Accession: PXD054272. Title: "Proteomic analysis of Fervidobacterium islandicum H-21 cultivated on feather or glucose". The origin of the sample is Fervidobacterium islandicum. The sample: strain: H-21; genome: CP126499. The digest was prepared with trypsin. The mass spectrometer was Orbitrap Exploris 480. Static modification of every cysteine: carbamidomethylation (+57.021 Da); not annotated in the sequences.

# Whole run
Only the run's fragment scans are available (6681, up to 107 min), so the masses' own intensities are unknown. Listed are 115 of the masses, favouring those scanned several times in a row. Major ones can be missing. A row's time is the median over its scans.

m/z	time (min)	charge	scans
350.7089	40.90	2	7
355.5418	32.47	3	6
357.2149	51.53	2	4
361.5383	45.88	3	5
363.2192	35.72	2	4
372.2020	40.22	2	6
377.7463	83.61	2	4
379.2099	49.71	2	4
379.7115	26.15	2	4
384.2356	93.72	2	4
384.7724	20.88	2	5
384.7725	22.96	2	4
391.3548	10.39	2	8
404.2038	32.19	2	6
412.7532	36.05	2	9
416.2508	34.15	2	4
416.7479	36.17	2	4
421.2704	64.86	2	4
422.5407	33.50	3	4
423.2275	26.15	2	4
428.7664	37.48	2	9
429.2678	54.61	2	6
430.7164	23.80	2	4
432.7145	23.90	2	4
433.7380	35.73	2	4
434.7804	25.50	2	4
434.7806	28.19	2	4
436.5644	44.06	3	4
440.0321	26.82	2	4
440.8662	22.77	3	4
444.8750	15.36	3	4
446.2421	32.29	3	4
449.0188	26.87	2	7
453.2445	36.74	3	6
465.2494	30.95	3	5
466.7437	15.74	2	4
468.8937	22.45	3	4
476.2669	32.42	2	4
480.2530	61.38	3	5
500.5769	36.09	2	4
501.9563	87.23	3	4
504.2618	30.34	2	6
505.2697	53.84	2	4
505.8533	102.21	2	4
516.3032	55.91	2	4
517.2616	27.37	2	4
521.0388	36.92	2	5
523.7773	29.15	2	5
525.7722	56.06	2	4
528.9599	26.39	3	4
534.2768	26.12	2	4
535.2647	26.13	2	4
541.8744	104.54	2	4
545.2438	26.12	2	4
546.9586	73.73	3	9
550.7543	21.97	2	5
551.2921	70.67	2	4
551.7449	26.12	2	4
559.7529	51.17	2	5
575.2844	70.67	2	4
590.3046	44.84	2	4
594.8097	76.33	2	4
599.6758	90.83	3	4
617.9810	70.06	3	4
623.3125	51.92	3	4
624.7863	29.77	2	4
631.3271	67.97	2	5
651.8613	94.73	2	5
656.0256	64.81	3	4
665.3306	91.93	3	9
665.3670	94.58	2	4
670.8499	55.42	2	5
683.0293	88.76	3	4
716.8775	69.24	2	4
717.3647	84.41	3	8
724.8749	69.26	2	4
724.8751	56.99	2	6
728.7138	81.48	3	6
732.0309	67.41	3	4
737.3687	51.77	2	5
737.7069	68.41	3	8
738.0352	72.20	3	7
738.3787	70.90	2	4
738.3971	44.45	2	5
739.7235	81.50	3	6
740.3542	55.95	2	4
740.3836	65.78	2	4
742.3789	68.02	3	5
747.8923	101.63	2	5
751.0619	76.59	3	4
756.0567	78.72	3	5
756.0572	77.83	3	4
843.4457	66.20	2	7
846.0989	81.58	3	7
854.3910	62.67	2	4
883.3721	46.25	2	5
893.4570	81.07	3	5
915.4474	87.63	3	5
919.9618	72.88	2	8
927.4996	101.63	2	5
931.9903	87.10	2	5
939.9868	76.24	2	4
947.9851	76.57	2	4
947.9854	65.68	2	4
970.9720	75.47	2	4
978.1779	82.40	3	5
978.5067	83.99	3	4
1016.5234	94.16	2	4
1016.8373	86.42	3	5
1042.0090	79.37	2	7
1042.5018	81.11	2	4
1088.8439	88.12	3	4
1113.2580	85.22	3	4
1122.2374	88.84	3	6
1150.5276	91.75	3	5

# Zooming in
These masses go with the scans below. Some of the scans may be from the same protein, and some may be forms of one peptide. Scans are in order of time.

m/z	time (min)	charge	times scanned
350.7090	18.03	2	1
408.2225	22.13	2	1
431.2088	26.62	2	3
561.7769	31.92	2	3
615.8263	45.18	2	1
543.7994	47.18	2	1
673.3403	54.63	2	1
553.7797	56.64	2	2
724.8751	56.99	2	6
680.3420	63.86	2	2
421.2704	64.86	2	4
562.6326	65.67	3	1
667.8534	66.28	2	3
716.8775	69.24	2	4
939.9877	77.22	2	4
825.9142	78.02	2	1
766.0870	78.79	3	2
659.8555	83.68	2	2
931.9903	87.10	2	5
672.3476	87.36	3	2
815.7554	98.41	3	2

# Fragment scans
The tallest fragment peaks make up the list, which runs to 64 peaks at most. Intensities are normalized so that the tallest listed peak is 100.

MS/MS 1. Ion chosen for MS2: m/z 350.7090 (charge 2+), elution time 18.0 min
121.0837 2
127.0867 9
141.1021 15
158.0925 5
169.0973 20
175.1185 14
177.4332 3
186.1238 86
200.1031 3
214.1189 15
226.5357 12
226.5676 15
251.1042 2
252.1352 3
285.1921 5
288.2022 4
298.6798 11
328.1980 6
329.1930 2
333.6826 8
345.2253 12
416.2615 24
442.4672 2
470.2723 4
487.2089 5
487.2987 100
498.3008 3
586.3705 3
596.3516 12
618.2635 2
Ions assigned:
m/z 175.12: y1
m/z 288.20: y2
m/z 345.23: y3
m/z 416.26: y4
m/z 487.30: y5
m/z 586.37: y6
m/z 214.12: b2
m/z 158.09: y1-NH3
m/z 328.20: y3-NH3
m/z 470.27: y5-NH3
m/z 186.12: a2
m/z 200.10: int. AAG
Candidate peptides: {"NVAAGIR": "confident, 99%"}
Source protein: S8 family serine peptidase (NA23_05775, A0AAI8CLQ9)

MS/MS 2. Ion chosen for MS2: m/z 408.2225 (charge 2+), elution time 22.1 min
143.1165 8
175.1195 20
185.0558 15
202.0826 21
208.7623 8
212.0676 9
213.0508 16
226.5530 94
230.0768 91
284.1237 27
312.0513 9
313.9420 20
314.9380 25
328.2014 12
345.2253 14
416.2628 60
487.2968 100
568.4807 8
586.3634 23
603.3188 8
Relative to scan 1, the neutral mass is about 115.03 Da heavier. Shared peaks include that scan's y1, y3, y4, y5 and y6.
Ions assigned:
m/z 175.12: y1
m/z 345.23: y3
m/z 416.26: y4
m/z 487.30: y5
m/z 586.36: y6
m/z 230.08: b2
m/z 328.20: y3-NH3
m/z 212.07: b2-H2O
m/z 213.05: b2-NH3
m/z 202.08: a2
Candidate peptides: {"DNVAAGIR": "confident, 99%"}
Source protein: S8 family serine peptidase (NA23_05775, A0AAI8CLQ9)

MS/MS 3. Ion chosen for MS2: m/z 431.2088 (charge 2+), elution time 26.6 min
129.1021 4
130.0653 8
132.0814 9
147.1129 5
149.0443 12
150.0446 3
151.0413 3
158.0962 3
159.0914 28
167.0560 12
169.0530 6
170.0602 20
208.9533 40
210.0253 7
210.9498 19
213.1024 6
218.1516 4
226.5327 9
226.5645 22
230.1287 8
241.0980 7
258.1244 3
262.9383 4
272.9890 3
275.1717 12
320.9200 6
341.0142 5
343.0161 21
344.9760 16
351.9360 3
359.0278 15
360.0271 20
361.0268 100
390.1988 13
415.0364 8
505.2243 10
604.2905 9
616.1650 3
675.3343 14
Ions assigned:
m/z 147.11: y1
m/z 218.15: y2
m/z 275.17: y3
m/z 390.20: y4
m/z 505.22: y5
m/z 604.29: y6
m/z 675.33: y7
m/z 258.12: b2
m/z 129.10: y1-H2O
m/z 230.13: a2
m/z 159.09: W immonium
Candidate peptides: {"WAVDN[Deamidated]GAK": "confident, 99%"}
Source protein: S8 family serine peptidase (NA23_05775, A0AAI8CLQ9)

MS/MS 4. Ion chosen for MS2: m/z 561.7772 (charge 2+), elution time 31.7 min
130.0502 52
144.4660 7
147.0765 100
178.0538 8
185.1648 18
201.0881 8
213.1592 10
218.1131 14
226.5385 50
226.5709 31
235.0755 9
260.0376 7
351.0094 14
Ions assigned:
m/z 147.08: y1
m/z 218.11: y2
m/z 213.16: b2
m/z 130.05: y1-NH3
m/z 201.09: y2-NH3
m/z 185.16: a2
m/z 235.08: int. SM[Oxidation]
Candidate peptides: {"IVSM[Oxidation]SLGGSGAQ": "likely, 70%", "none of these": "unlikely, 30%"}
Source protein: S8 family serine peptidase (NA23_05775, A0AAI8CLQ9), if the peptide is right

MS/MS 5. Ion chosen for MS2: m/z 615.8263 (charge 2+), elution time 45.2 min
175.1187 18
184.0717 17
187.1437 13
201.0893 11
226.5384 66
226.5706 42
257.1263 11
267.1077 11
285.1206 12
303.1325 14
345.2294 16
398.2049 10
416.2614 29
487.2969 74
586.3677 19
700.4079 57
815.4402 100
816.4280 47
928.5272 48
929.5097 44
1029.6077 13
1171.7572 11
Relative to scan 2, this peptide measures about 415.21 Da heavier. Shared peaks include that scan's y1, y3, y4, y5 and y6.
Ions assigned:
m/z 175.12: y1
m/z 345.23: y3
m/z 416.26: y4
m/z 487.30: y5
m/z 586.37: y6
m/z 700.41: y7
m/z 815.44: y8
m/z 928.53: y9
m/z 303.13: b4
m/z 184.07: b3-H2O
m/z 285.12: b4-H2O
m/z 398.20: b5-H2O
Candidate peptides: {"GSGTLDNVAAGIR": "confident, 99%"}
Source protein: S8 family serine peptidase (NA23_05775, A0AAI8CLQ9)

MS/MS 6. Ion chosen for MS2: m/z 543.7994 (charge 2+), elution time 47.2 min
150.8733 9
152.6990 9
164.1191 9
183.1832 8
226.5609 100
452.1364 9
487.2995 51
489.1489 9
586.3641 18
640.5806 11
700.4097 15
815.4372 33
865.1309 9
Compared with scan 5, this peptide measures about 144.05 Da lighter. Recurring here: scan 5's y5, y6, y7 and y8.
Ions assigned:
m/z 487.30: y5
m/z 586.36: y6
m/z 700.41: y7
m/z 815.44: y8
Candidate peptides: {"GTLDNVAAGIR": "probable, 90%"}
Source protein: S8 family serine peptidase (NA23_05775, A0AAI8CLQ9)

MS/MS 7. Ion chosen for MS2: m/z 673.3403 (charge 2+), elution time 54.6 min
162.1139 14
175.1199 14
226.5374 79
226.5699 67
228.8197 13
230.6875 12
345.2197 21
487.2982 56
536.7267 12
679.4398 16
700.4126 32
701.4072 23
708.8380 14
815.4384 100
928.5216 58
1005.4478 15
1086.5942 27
Against scan 5, the neutral mass is about 115.03 Da heavier. The peaks in common include scan 5's y1, y3, y5, y7, y8 and y9.
Ions assigned:
m/z 175.12: y1
m/z 345.22: y3
m/z 487.30: y5
m/z 700.41: y7
m/z 815.44: y8
m/z 928.52: y9
m/z 1086.59: y11
Candidate peptides: {"DGSGTLDNVAAGIR": "confident, 99%"}
Source protein: S8 family serine peptidase (NA23_05775, A0AAI8CLQ9)

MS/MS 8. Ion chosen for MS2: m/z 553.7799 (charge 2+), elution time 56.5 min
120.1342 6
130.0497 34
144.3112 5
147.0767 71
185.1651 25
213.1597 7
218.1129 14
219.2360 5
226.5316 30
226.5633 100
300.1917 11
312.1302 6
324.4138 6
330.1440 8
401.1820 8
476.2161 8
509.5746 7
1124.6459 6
Ions assigned:
m/z 147.08: y1
m/z 218.11: y2
m/z 476.22: y6
m/z 213.16: b2
m/z 300.19: b3
m/z 130.05: y1-NH3
m/z 401.18: y5-H2O
m/z 185.17: a2
Candidate peptides: {"IVSMSLGGSGAQ": "probable, 90%"}
Source protein: S8 family serine peptidase (NA23_05775, A0AAI8CLQ9)

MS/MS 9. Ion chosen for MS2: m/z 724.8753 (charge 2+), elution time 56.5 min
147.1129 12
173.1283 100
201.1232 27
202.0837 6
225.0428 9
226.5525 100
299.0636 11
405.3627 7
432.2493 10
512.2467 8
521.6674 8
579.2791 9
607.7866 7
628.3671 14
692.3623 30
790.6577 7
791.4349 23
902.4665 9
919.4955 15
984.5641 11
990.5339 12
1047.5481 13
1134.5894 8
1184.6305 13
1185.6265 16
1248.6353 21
Ions assigned:
m/z 147.11: y1
m/z 432.25: y4
m/z 579.28: y5
m/z 692.36: y6
m/z 791.43: y7
m/z 919.50: y8
m/z 990.53: y9
m/z 1047.55: y10
m/z 1134.59: y11
m/z 1248.64: y13
m/z 201.12: b2
m/z 628.37: y6-CH4SO
m/z 902.47: y8-NH3
m/z 1184.63: y13-CH4SO
m/z 512.25: b7-H2O
m/z 173.13: a2
m/z 202.08: int. GGS
m/z 1185.63: y13-CH4SO+i
Candidate peptides: {"SLGGSGAQVLM[Oxidation]DAVK": "confident, 99%"}
Source protein: S8 family serine peptidase (NA23_05775, A0AAI8CLQ9)

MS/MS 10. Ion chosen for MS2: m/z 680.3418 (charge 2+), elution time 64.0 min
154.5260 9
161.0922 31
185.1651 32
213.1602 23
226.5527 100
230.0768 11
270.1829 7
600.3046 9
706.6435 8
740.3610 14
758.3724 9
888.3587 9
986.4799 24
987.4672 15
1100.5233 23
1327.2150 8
Ions assigned:
m/z 161.09: y2
m/z 213.16: b2
m/z 270.18: b3
m/z 600.30: b7
m/z 758.37: b9
m/z 986.48: b11
m/z 1100.52: b12
m/z 740.36: b9-H2O
m/z 185.17: a2
m/z 230.08: int. DN
Candidate peptides: {"VLGADGSGTLDNVAA": "confident, 99%"}
Source protein: S8 family serine peptidase (NA23_05775, A0AAI8CLQ9)

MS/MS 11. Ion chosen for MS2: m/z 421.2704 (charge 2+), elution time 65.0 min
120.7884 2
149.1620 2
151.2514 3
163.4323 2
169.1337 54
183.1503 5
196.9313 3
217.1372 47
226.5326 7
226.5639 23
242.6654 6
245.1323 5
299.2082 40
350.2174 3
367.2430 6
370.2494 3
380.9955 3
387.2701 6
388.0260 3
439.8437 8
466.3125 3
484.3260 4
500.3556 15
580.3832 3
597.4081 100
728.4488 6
Ions assigned:
m/z 387.27: y3
m/z 500.36: y4
m/z 597.41: y5
m/z 299.21: y5^2
m/z 728.45: y6
m/z 245.13: b2
m/z 580.38: y5-NH3
m/z 217.14: a2
m/z 367.24: int. PIR
m/z 466.31: int. PIRV
Candidate peptides: {"IMPIRVL": "confident, 98%"}
Source protein: S8 family serine peptidase (NA23_05775, A0AAI8CLQ9)

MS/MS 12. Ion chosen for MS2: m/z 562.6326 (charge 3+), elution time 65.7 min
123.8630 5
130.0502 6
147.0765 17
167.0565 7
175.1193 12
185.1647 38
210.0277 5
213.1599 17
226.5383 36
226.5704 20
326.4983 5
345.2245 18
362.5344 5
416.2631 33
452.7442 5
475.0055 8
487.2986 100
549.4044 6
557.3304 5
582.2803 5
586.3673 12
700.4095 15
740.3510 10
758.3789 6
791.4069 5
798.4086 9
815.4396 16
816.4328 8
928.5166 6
Compared with scan 7, the neutral mass is about 340.21 Da heavier. The peaks in common include that scan's y1, y3, y5, y7, y8 and y9.
Ions assigned:
m/z 175.12: y1
m/z 345.22: y3
m/z 416.26: y4
m/z 487.30: y5
m/z 586.37: y6
m/z 700.41: y7
m/z 815.44: y8
m/z 928.52: y9
m/z 213.16: b2
m/z 798.41: y8-NH3
m/z 740.35: b9-H2O
m/z 185.16: a2
Candidate peptides: {"VLGADGSGTLDNVAAGIR": "confident, 99%"}
Source protein: S8 family serine peptidase (NA23_05775, A0AAI8CLQ9)

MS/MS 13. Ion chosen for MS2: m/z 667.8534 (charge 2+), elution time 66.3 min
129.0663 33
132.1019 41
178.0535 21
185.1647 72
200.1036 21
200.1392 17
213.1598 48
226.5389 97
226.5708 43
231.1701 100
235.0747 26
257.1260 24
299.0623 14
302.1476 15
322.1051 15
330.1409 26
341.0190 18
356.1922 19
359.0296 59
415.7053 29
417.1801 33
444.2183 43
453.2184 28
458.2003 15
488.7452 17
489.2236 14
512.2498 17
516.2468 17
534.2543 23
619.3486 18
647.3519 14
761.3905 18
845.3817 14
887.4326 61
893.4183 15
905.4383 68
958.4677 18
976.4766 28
Ions assigned:
m/z 132.10: y1
m/z 231.17: y2
m/z 213.16: b2
m/z 534.25: b5
m/z 761.39: b8
m/z 905.44: b10
m/z 976.48: b11
m/z 516.25: b5-H2O
m/z 887.43: b10-H2O
m/z 958.47: b11-H2O
m/z 185.16: a2
m/z 129.07: int. GA
m/z 200.10: int. AQ
m/z 235.07: int. SM[Oxidation]
m/z 257.13: int. GAQ
m/z 322.11: int. SM[Oxidation]S
m/z 356.19: int. GAQV
Candidate peptides: {"IVSM[Oxidation]SLGGSGAQVL": "confident, 99%"}
Source protein: S8 family serine peptidase (NA23_05775, A0AAI8CLQ9)

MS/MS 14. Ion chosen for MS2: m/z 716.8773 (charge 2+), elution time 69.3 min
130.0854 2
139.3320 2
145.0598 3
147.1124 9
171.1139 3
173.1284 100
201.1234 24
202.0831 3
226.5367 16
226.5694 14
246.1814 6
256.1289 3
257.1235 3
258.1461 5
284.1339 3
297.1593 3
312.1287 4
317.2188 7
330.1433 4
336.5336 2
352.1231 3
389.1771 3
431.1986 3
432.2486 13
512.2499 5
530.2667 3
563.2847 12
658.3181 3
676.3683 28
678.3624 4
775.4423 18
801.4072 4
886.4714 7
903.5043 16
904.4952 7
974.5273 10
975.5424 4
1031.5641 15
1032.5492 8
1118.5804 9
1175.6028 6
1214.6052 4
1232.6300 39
Relative to scan 9, this peptide measures about 16.00 Da lighter. The peaks in common include that scan's b2, y1 and y4. Shifted by that mass: scan 9's y5 to 563.28, y6 to 676.37, y7 to 775.44, y8 to 903.50, y9 to 974.53.
Ions assigned:
m/z 147.11: y1
m/z 246.18: y2
m/z 317.22: y3
m/z 432.25: y4
m/z 563.28: y5
m/z 676.37: y6
m/z 775.44: y7
m/z 903.50: y8
m/z 974.53: y9
m/z 1031.56: y10
m/z 1118.58: y11
m/z 1175.60: y12
m/z 1232.63: y13
m/z 201.12: b2
m/z 258.15: b3
m/z 530.27: b7
m/z 658.32: b8
m/z 130.09: y1-NH3
m/z 886.47: y8-NH3
m/z 1214.61: y13-H2O
m/z 297.16: b4-H2O
m/z 512.25: b7-H2O
m/z 173.13: a2
m/z 145.06: int. GS
m/z 171.11: int. LG
m/z 202.08: int. GGS
m/z 257.12: int. GAQ
m/z 431.20: int. LMDA
Candidate peptides: {"SLGGSGAQVLMDAVK": "confident, 99%"}
Source protein: S8 family serine peptidase (NA23_05775, A0AAI8CLQ9)

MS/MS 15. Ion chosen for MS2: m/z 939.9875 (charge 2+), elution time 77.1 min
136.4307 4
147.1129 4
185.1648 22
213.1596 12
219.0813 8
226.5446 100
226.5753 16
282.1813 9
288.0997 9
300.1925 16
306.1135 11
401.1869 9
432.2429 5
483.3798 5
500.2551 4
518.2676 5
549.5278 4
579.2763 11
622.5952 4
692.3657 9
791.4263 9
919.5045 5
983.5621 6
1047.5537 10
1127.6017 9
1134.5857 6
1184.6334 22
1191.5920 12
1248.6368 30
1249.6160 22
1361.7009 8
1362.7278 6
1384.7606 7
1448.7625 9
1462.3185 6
Compared with scan 9, this peptide measures about 430.22 Da heavier. The peaks in common include that scan's y4, y5, y6, y7, y8, y10, y11 and y13.
Ions assigned:
m/z 147.11: y1
m/z 432.24: y4
m/z 579.28: y5
m/z 692.37: y6
m/z 791.43: y7
m/z 919.50: y8
m/z 1047.55: y10
m/z 1134.59: y11
m/z 1191.59: y12
m/z 1248.64: y13
m/z 1361.70: y14
m/z 1448.76: y15
m/z 213.16: b2
m/z 300.19: b3
m/z 518.27: b5
m/z 1127.60: y12-CH4SO
m/z 1184.63: y13-CH4SO
m/z 282.18: b3-H2O
m/z 500.26: b5-H2O
m/z 185.16: a2
m/z 219.08: int. SM
m/z 288.10: int. SMS-H2O
m/z 306.11: int. SMS
Candidate peptides: {"IVSMSLGGSGAQVLM[Oxidation]DAVK": "confident, 99%"}
Source protein: S8 family serine peptidase (NA23_05775, A0AAI8CLQ9)

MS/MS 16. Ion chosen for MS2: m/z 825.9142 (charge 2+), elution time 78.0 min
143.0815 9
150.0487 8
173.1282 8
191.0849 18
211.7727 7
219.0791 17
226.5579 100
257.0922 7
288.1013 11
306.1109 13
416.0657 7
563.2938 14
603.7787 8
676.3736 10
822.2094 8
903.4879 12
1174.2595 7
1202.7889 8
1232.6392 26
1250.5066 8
Relative to scan 14, this peptide measures about 218.07 Da heavier. The peaks in common include scan 14's y5, y6, y8 and y13.
Ions assigned:
m/z 563.29: y5
m/z 676.37: y6
m/z 903.49: y8
m/z 1232.64: y13
m/z 219.08: b2
m/z 306.11: b3
m/z 288.10: b3-H2O
m/z 191.08: a2
Candidate peptides: {"SMSLGGSGAQVLMDAVK": "probable, 90%"}
Source protein: S8 family serine peptidase (NA23_05775, A0AAI8CLQ9)

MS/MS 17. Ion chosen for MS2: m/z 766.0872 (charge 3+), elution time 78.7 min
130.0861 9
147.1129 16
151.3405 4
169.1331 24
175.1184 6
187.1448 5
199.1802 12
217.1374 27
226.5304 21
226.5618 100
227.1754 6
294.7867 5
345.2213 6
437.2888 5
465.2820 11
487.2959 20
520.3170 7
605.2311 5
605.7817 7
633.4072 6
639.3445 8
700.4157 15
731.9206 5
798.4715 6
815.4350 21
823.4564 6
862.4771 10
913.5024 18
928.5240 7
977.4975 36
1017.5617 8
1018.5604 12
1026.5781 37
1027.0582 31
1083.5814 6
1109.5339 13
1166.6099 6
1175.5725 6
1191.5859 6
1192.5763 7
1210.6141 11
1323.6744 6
Relative to scan 12, the neutral mass is about 610.36 Da heavier. Recurring here: that scan's y1, y3, y5, y7, y8 and y9.
Ions assigned:
m/z 175.12: y1
m/z 345.22: y3
m/z 487.30: y5
m/z 700.42: y7
m/z 815.44: y8
m/z 928.52: y9
m/z 1026.58: y21^2
m/z 1017.56: y21-H2O^2
m/z 1083.58: y22-NH3^2
m/z 217.14: a2
Candidate peptides: {"IMPIRVLGADGSGTLDNVAAGIR": "probable, 90%"}
Source protein: S8 family serine peptidase (NA23_05775, A0AAI8CLQ9)

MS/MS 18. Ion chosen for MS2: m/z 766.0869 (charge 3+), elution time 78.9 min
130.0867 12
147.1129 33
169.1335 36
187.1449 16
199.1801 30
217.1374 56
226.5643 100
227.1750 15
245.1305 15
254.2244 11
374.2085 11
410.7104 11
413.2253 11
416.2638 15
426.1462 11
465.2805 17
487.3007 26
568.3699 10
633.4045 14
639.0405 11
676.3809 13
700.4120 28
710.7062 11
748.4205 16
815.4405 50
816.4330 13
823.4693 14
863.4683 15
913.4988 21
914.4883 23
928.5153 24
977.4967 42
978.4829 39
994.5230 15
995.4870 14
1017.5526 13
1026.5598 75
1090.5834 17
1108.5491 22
The same precursor as scan 17 and at about the same time. Recurring here: scan 17's y5, y7, y8, y9 and y21^2.
Ions assigned:
m/z 416.26: y4
m/z 487.30: y5
m/z 700.41: y7
m/z 815.44: y8
m/z 928.52: y9
m/z 1026.56: y21^2
m/z 245.13: b2
m/z 1017.55: y21-H2O^2
m/z 217.14: a2
Candidate peptides: {"IMPIRVLGADGSGTLDNVAAGIR": "probable, 90%"}
Source protein: S8 family serine peptidase (NA23_05775, A0AAI8CLQ9)

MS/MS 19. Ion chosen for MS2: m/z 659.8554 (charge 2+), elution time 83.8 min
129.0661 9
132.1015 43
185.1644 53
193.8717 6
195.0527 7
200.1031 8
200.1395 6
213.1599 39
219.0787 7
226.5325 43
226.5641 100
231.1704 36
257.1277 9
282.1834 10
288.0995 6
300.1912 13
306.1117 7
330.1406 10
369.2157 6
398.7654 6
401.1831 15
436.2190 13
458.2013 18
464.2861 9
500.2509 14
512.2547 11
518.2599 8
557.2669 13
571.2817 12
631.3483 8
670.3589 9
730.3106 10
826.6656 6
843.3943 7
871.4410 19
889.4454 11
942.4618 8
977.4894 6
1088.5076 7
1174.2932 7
Compared with scan 13, the neutral mass is about 16.00 Da lighter. Recurring here: that scan's b2, y1 and y2. Moved by the same mass: that scan's b5 to 518.26, b10 to 889.45.
Ions assigned:
m/z 132.10: y1
m/z 231.17: y2
m/z 213.16: b2
m/z 300.19: b3
m/z 518.26: b5
m/z 631.35: b6
m/z 889.45: b10
m/z 282.18: b3-H2O
m/z 500.25: b5-H2O
m/z 670.36: b7-H2O
m/z 871.44: b10-H2O
m/z 185.16: a2
m/z 129.07: int. GA
m/z 200.10: int. AQ
m/z 219.08: int. SM
m/z 288.10: int. SMS-H2O
m/z 306.11: int. SMS
Candidate peptides: {"IVSMSLGGSGAQVL": "confident, 99%"}
Source protein: S8 family serine peptidase (NA23_05775, A0AAI8CLQ9)

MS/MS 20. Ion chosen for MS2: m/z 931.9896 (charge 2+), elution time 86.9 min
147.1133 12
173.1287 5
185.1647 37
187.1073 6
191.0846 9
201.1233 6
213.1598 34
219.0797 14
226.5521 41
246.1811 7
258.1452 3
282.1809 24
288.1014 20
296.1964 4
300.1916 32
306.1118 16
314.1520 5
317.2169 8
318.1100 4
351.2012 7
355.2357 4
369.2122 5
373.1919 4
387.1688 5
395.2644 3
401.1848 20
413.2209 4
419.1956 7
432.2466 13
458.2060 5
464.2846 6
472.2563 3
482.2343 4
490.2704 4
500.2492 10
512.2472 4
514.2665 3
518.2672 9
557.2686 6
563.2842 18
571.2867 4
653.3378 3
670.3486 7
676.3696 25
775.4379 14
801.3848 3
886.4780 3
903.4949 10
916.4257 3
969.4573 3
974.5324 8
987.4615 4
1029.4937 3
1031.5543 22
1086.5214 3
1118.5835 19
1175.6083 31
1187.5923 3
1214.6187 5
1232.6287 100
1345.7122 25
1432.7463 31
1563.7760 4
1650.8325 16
Compared with scan 15, the neutral mass is about 16.00 Da lighter. Shared peaks include that scan's b2, b3, b5, y1 and y4. Moved by the same mass: scan 15's y5 to 563.28, y6 to 676.37, y7 to 775.44, y8 to 903.49, y10 to 1031.55.
Ions assigned:
m/z 147.11: y1
m/z 246.18: y2
m/z 317.22: y3
m/z 432.25: y4
m/z 563.28: y5
m/z 676.37: y6
m/z 775.44: y7
m/z 903.49: y8
m/z 974.53: y9
m/z 1031.55: y10
m/z 1118.58: y11
m/z 1175.61: y12
m/z 1232.63: y13
m/z 1345.71: y14
m/z 1432.75: y15
m/z 1563.78: y16
m/z 1650.83: y17
m/z 213.16: b2
m/z 300.19: b3
m/z 518.27: b5
m/z 886.48: y8-NH3
m/z 1214.62: y13-H2O
m/z 282.18: b3-H2O
m/z 413.22: b4-H2O
m/z 500.25: b5-H2O
m/z 185.16: a2
m/z 490.27: a5
m/z 173.13: int. SL-CO
m/z 187.11: int. VS
m/z 191.08: int. SM-CO
m/z 201.12: int. SL
m/z 219.08: int. SM
m/z 258.15: int. SLG
m/z 288.10: int. SMS-H2O
m/z 306.11: int. SMS
m/z 318.11: int. MDA
m/z 419.20: int. SMSL
m/z 472.26: int. QVLM
Candidate peptides: {"IVSMSLGGSGAQVLMDAVK": "confident, 99%"}
Source protein: S8 family serine peptidase (NA23_05775, A0AAI8CLQ9)

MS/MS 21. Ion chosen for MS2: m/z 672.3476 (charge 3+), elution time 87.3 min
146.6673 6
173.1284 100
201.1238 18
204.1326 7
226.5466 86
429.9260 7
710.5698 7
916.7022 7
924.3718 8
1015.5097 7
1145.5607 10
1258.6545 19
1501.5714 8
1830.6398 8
Against scan 14, this peptide measures about 582.28 Da heavier. Shared peaks include scan 14's b2. Shifted by that mass: scan 14's y5 to 1145.56 (y10 here), y6 to 1258.65 (y11 here).
Ions assigned:
m/z 204.13: y2
m/z 1145.56: y10
m/z 1258.65: y11
m/z 201.12: b2
m/z 173.13: a2
Candidate peptides: {"SLGGSGAQVLMDAVKYAYGK": "possible, 60%", "none of these": "possible, 40%"}
Source protein: S8 family serine peptidase (NA23_05775, A0AAI8CLQ9), if the peptide is right

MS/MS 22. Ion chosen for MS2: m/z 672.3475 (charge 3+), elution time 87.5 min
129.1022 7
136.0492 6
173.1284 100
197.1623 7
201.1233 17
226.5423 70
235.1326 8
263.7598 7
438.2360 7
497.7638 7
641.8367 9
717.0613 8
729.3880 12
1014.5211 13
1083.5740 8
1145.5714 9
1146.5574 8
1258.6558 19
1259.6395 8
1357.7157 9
Against scan 14, the neutral mass is about 582.28 Da heavier. The peaks in common include that scan's b2. Shifted by that mass: that scan's y1 to 729.39 (y6 here), y4 to 1014.52 (y9 here), y5 to 1145.57 (y10 here), y6 to 1258.66 (y11 here), y7 to 1357.72 (y12 here).
Ions assigned:
m/z 438.24: y4
m/z 729.39: y6
m/z 1014.52: y9
m/z 1145.57: y10
m/z 1258.66: y11
m/z 1357.72: y12
m/z 201.12: b2
m/z 129.10: y1-H2O
m/z 173.13: a2
Candidate peptides: {"SLGGSGAQVLMDAVKYAYGK": "probable, 90%"}
Source protein: S8 family serine peptidase (NA23_05775, A0AAI8CLQ9)

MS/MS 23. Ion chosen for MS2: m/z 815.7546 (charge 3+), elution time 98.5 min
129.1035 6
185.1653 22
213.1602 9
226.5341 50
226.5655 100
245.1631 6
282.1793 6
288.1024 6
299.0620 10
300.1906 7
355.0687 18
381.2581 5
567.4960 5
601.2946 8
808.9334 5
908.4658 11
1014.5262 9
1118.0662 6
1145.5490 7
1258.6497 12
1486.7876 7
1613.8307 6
Compared with scan 22, this peptide measures about 430.22 Da heavier. The peaks in common include that scan's y9, y10 and y11.
Ions assigned:
m/z 601.29: y5
m/z 1014.53: y9
m/z 1145.55: y10
m/z 1258.65: y11
m/z 1613.83: y15
m/z 213.16: b2
m/z 300.19: b3
m/z 129.10: y1-H2O
m/z 282.18: b3-H2O
m/z 185.17: a2
Candidate peptides: {"IVSMSLGGSGAQVLMDAVKYAYGK": "probable, 90%"}
Source protein: S8 family serine peptidase (NA23_05775, A0AAI8CLQ9)

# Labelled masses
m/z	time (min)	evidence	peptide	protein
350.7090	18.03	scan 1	NVAAGIR	S8 family serine peptidase (A0AAI8CLQ9)
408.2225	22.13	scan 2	DNVAAGIR	S8 family serine peptidase (A0AAI8CLQ9)
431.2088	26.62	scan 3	WAVDN[Deamidated]GAK	S8 family serine peptidase (A0AAI8CLQ9)
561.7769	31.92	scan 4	IVSM[Oxidation]SLGGSGAQ (uncertain)	S8 family serine peptidase (A0AAI8CLQ9), if the peptide is right
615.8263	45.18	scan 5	GSGTLDNVAAGIR	S8 family serine peptidase (A0AAI8CLQ9)
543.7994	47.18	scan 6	GTLDNVAAGIR	S8 family serine peptidase (A0AAI8CLQ9)
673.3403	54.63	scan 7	DGSGTLDNVAAGIR	S8 family serine peptidase (A0AAI8CLQ9)
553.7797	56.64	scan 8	IVSMSLGGSGAQ	S8 family serine peptidase (A0AAI8CLQ9)
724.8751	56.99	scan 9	SLGGSGAQVLM[Oxidation]DAVK	S8 family serine peptidase (A0AAI8CLQ9)
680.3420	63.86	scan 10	VLGADGSGTLDNVAA	S8 family serine peptidase (A0AAI8CLQ9)
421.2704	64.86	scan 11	IMPIRVL	S8 family serine peptidase (A0AAI8CLQ9)
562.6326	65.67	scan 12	VLGADGSGTLDNVAAGIR	S8 family serine peptidase (A0AAI8CLQ9)
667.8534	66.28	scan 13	IVSM[Oxidation]SLGGSGAQVL	S8 family serine peptidase (A0AAI8CLQ9)
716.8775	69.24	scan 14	SLGGSGAQVLMDAVK	S8 family serine peptidase (A0AAI8CLQ9)
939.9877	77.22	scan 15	IVSMSLGGSGAQVLM[Oxidation]DAVK	S8 family serine peptidase (A0AAI8CLQ9)
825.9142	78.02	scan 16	SMSLGGSGAQVLMDAVK	S8 family serine peptidase (A0AAI8CLQ9)
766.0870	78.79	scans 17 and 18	IMPIRVLGADGSGTLDNVAAGIR	S8 family serine peptidase (A0AAI8CLQ9)
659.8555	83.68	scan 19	IVSMSLGGSGAQVL	S8 family serine peptidase (A0AAI8CLQ9)
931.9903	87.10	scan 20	IVSMSLGGSGAQVLMDAVK	S8 family serine peptidase (A0AAI8CLQ9)
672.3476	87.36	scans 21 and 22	SLGGSGAQVLMDAVKYAYGK	S8 family serine peptidase (A0AAI8CLQ9)
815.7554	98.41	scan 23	IVSMSLGGSGAQVLMDAVKYAYGK	S8 family serine peptidase (A0AAI8CLQ9)

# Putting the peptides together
- Scans 1, 2, 3, 5, 6, 7, 8, 9, 10, 11, 12, 13, 14, 15, 16, 17, 18, 19, 20, 22 and 23: 17 peptides of S8 family serine peptidase (NA23_05775, A0AAI8CLQ9). These scans cover residues 220-274 of its 439 residues. Scans 4 and 21 may belong here too.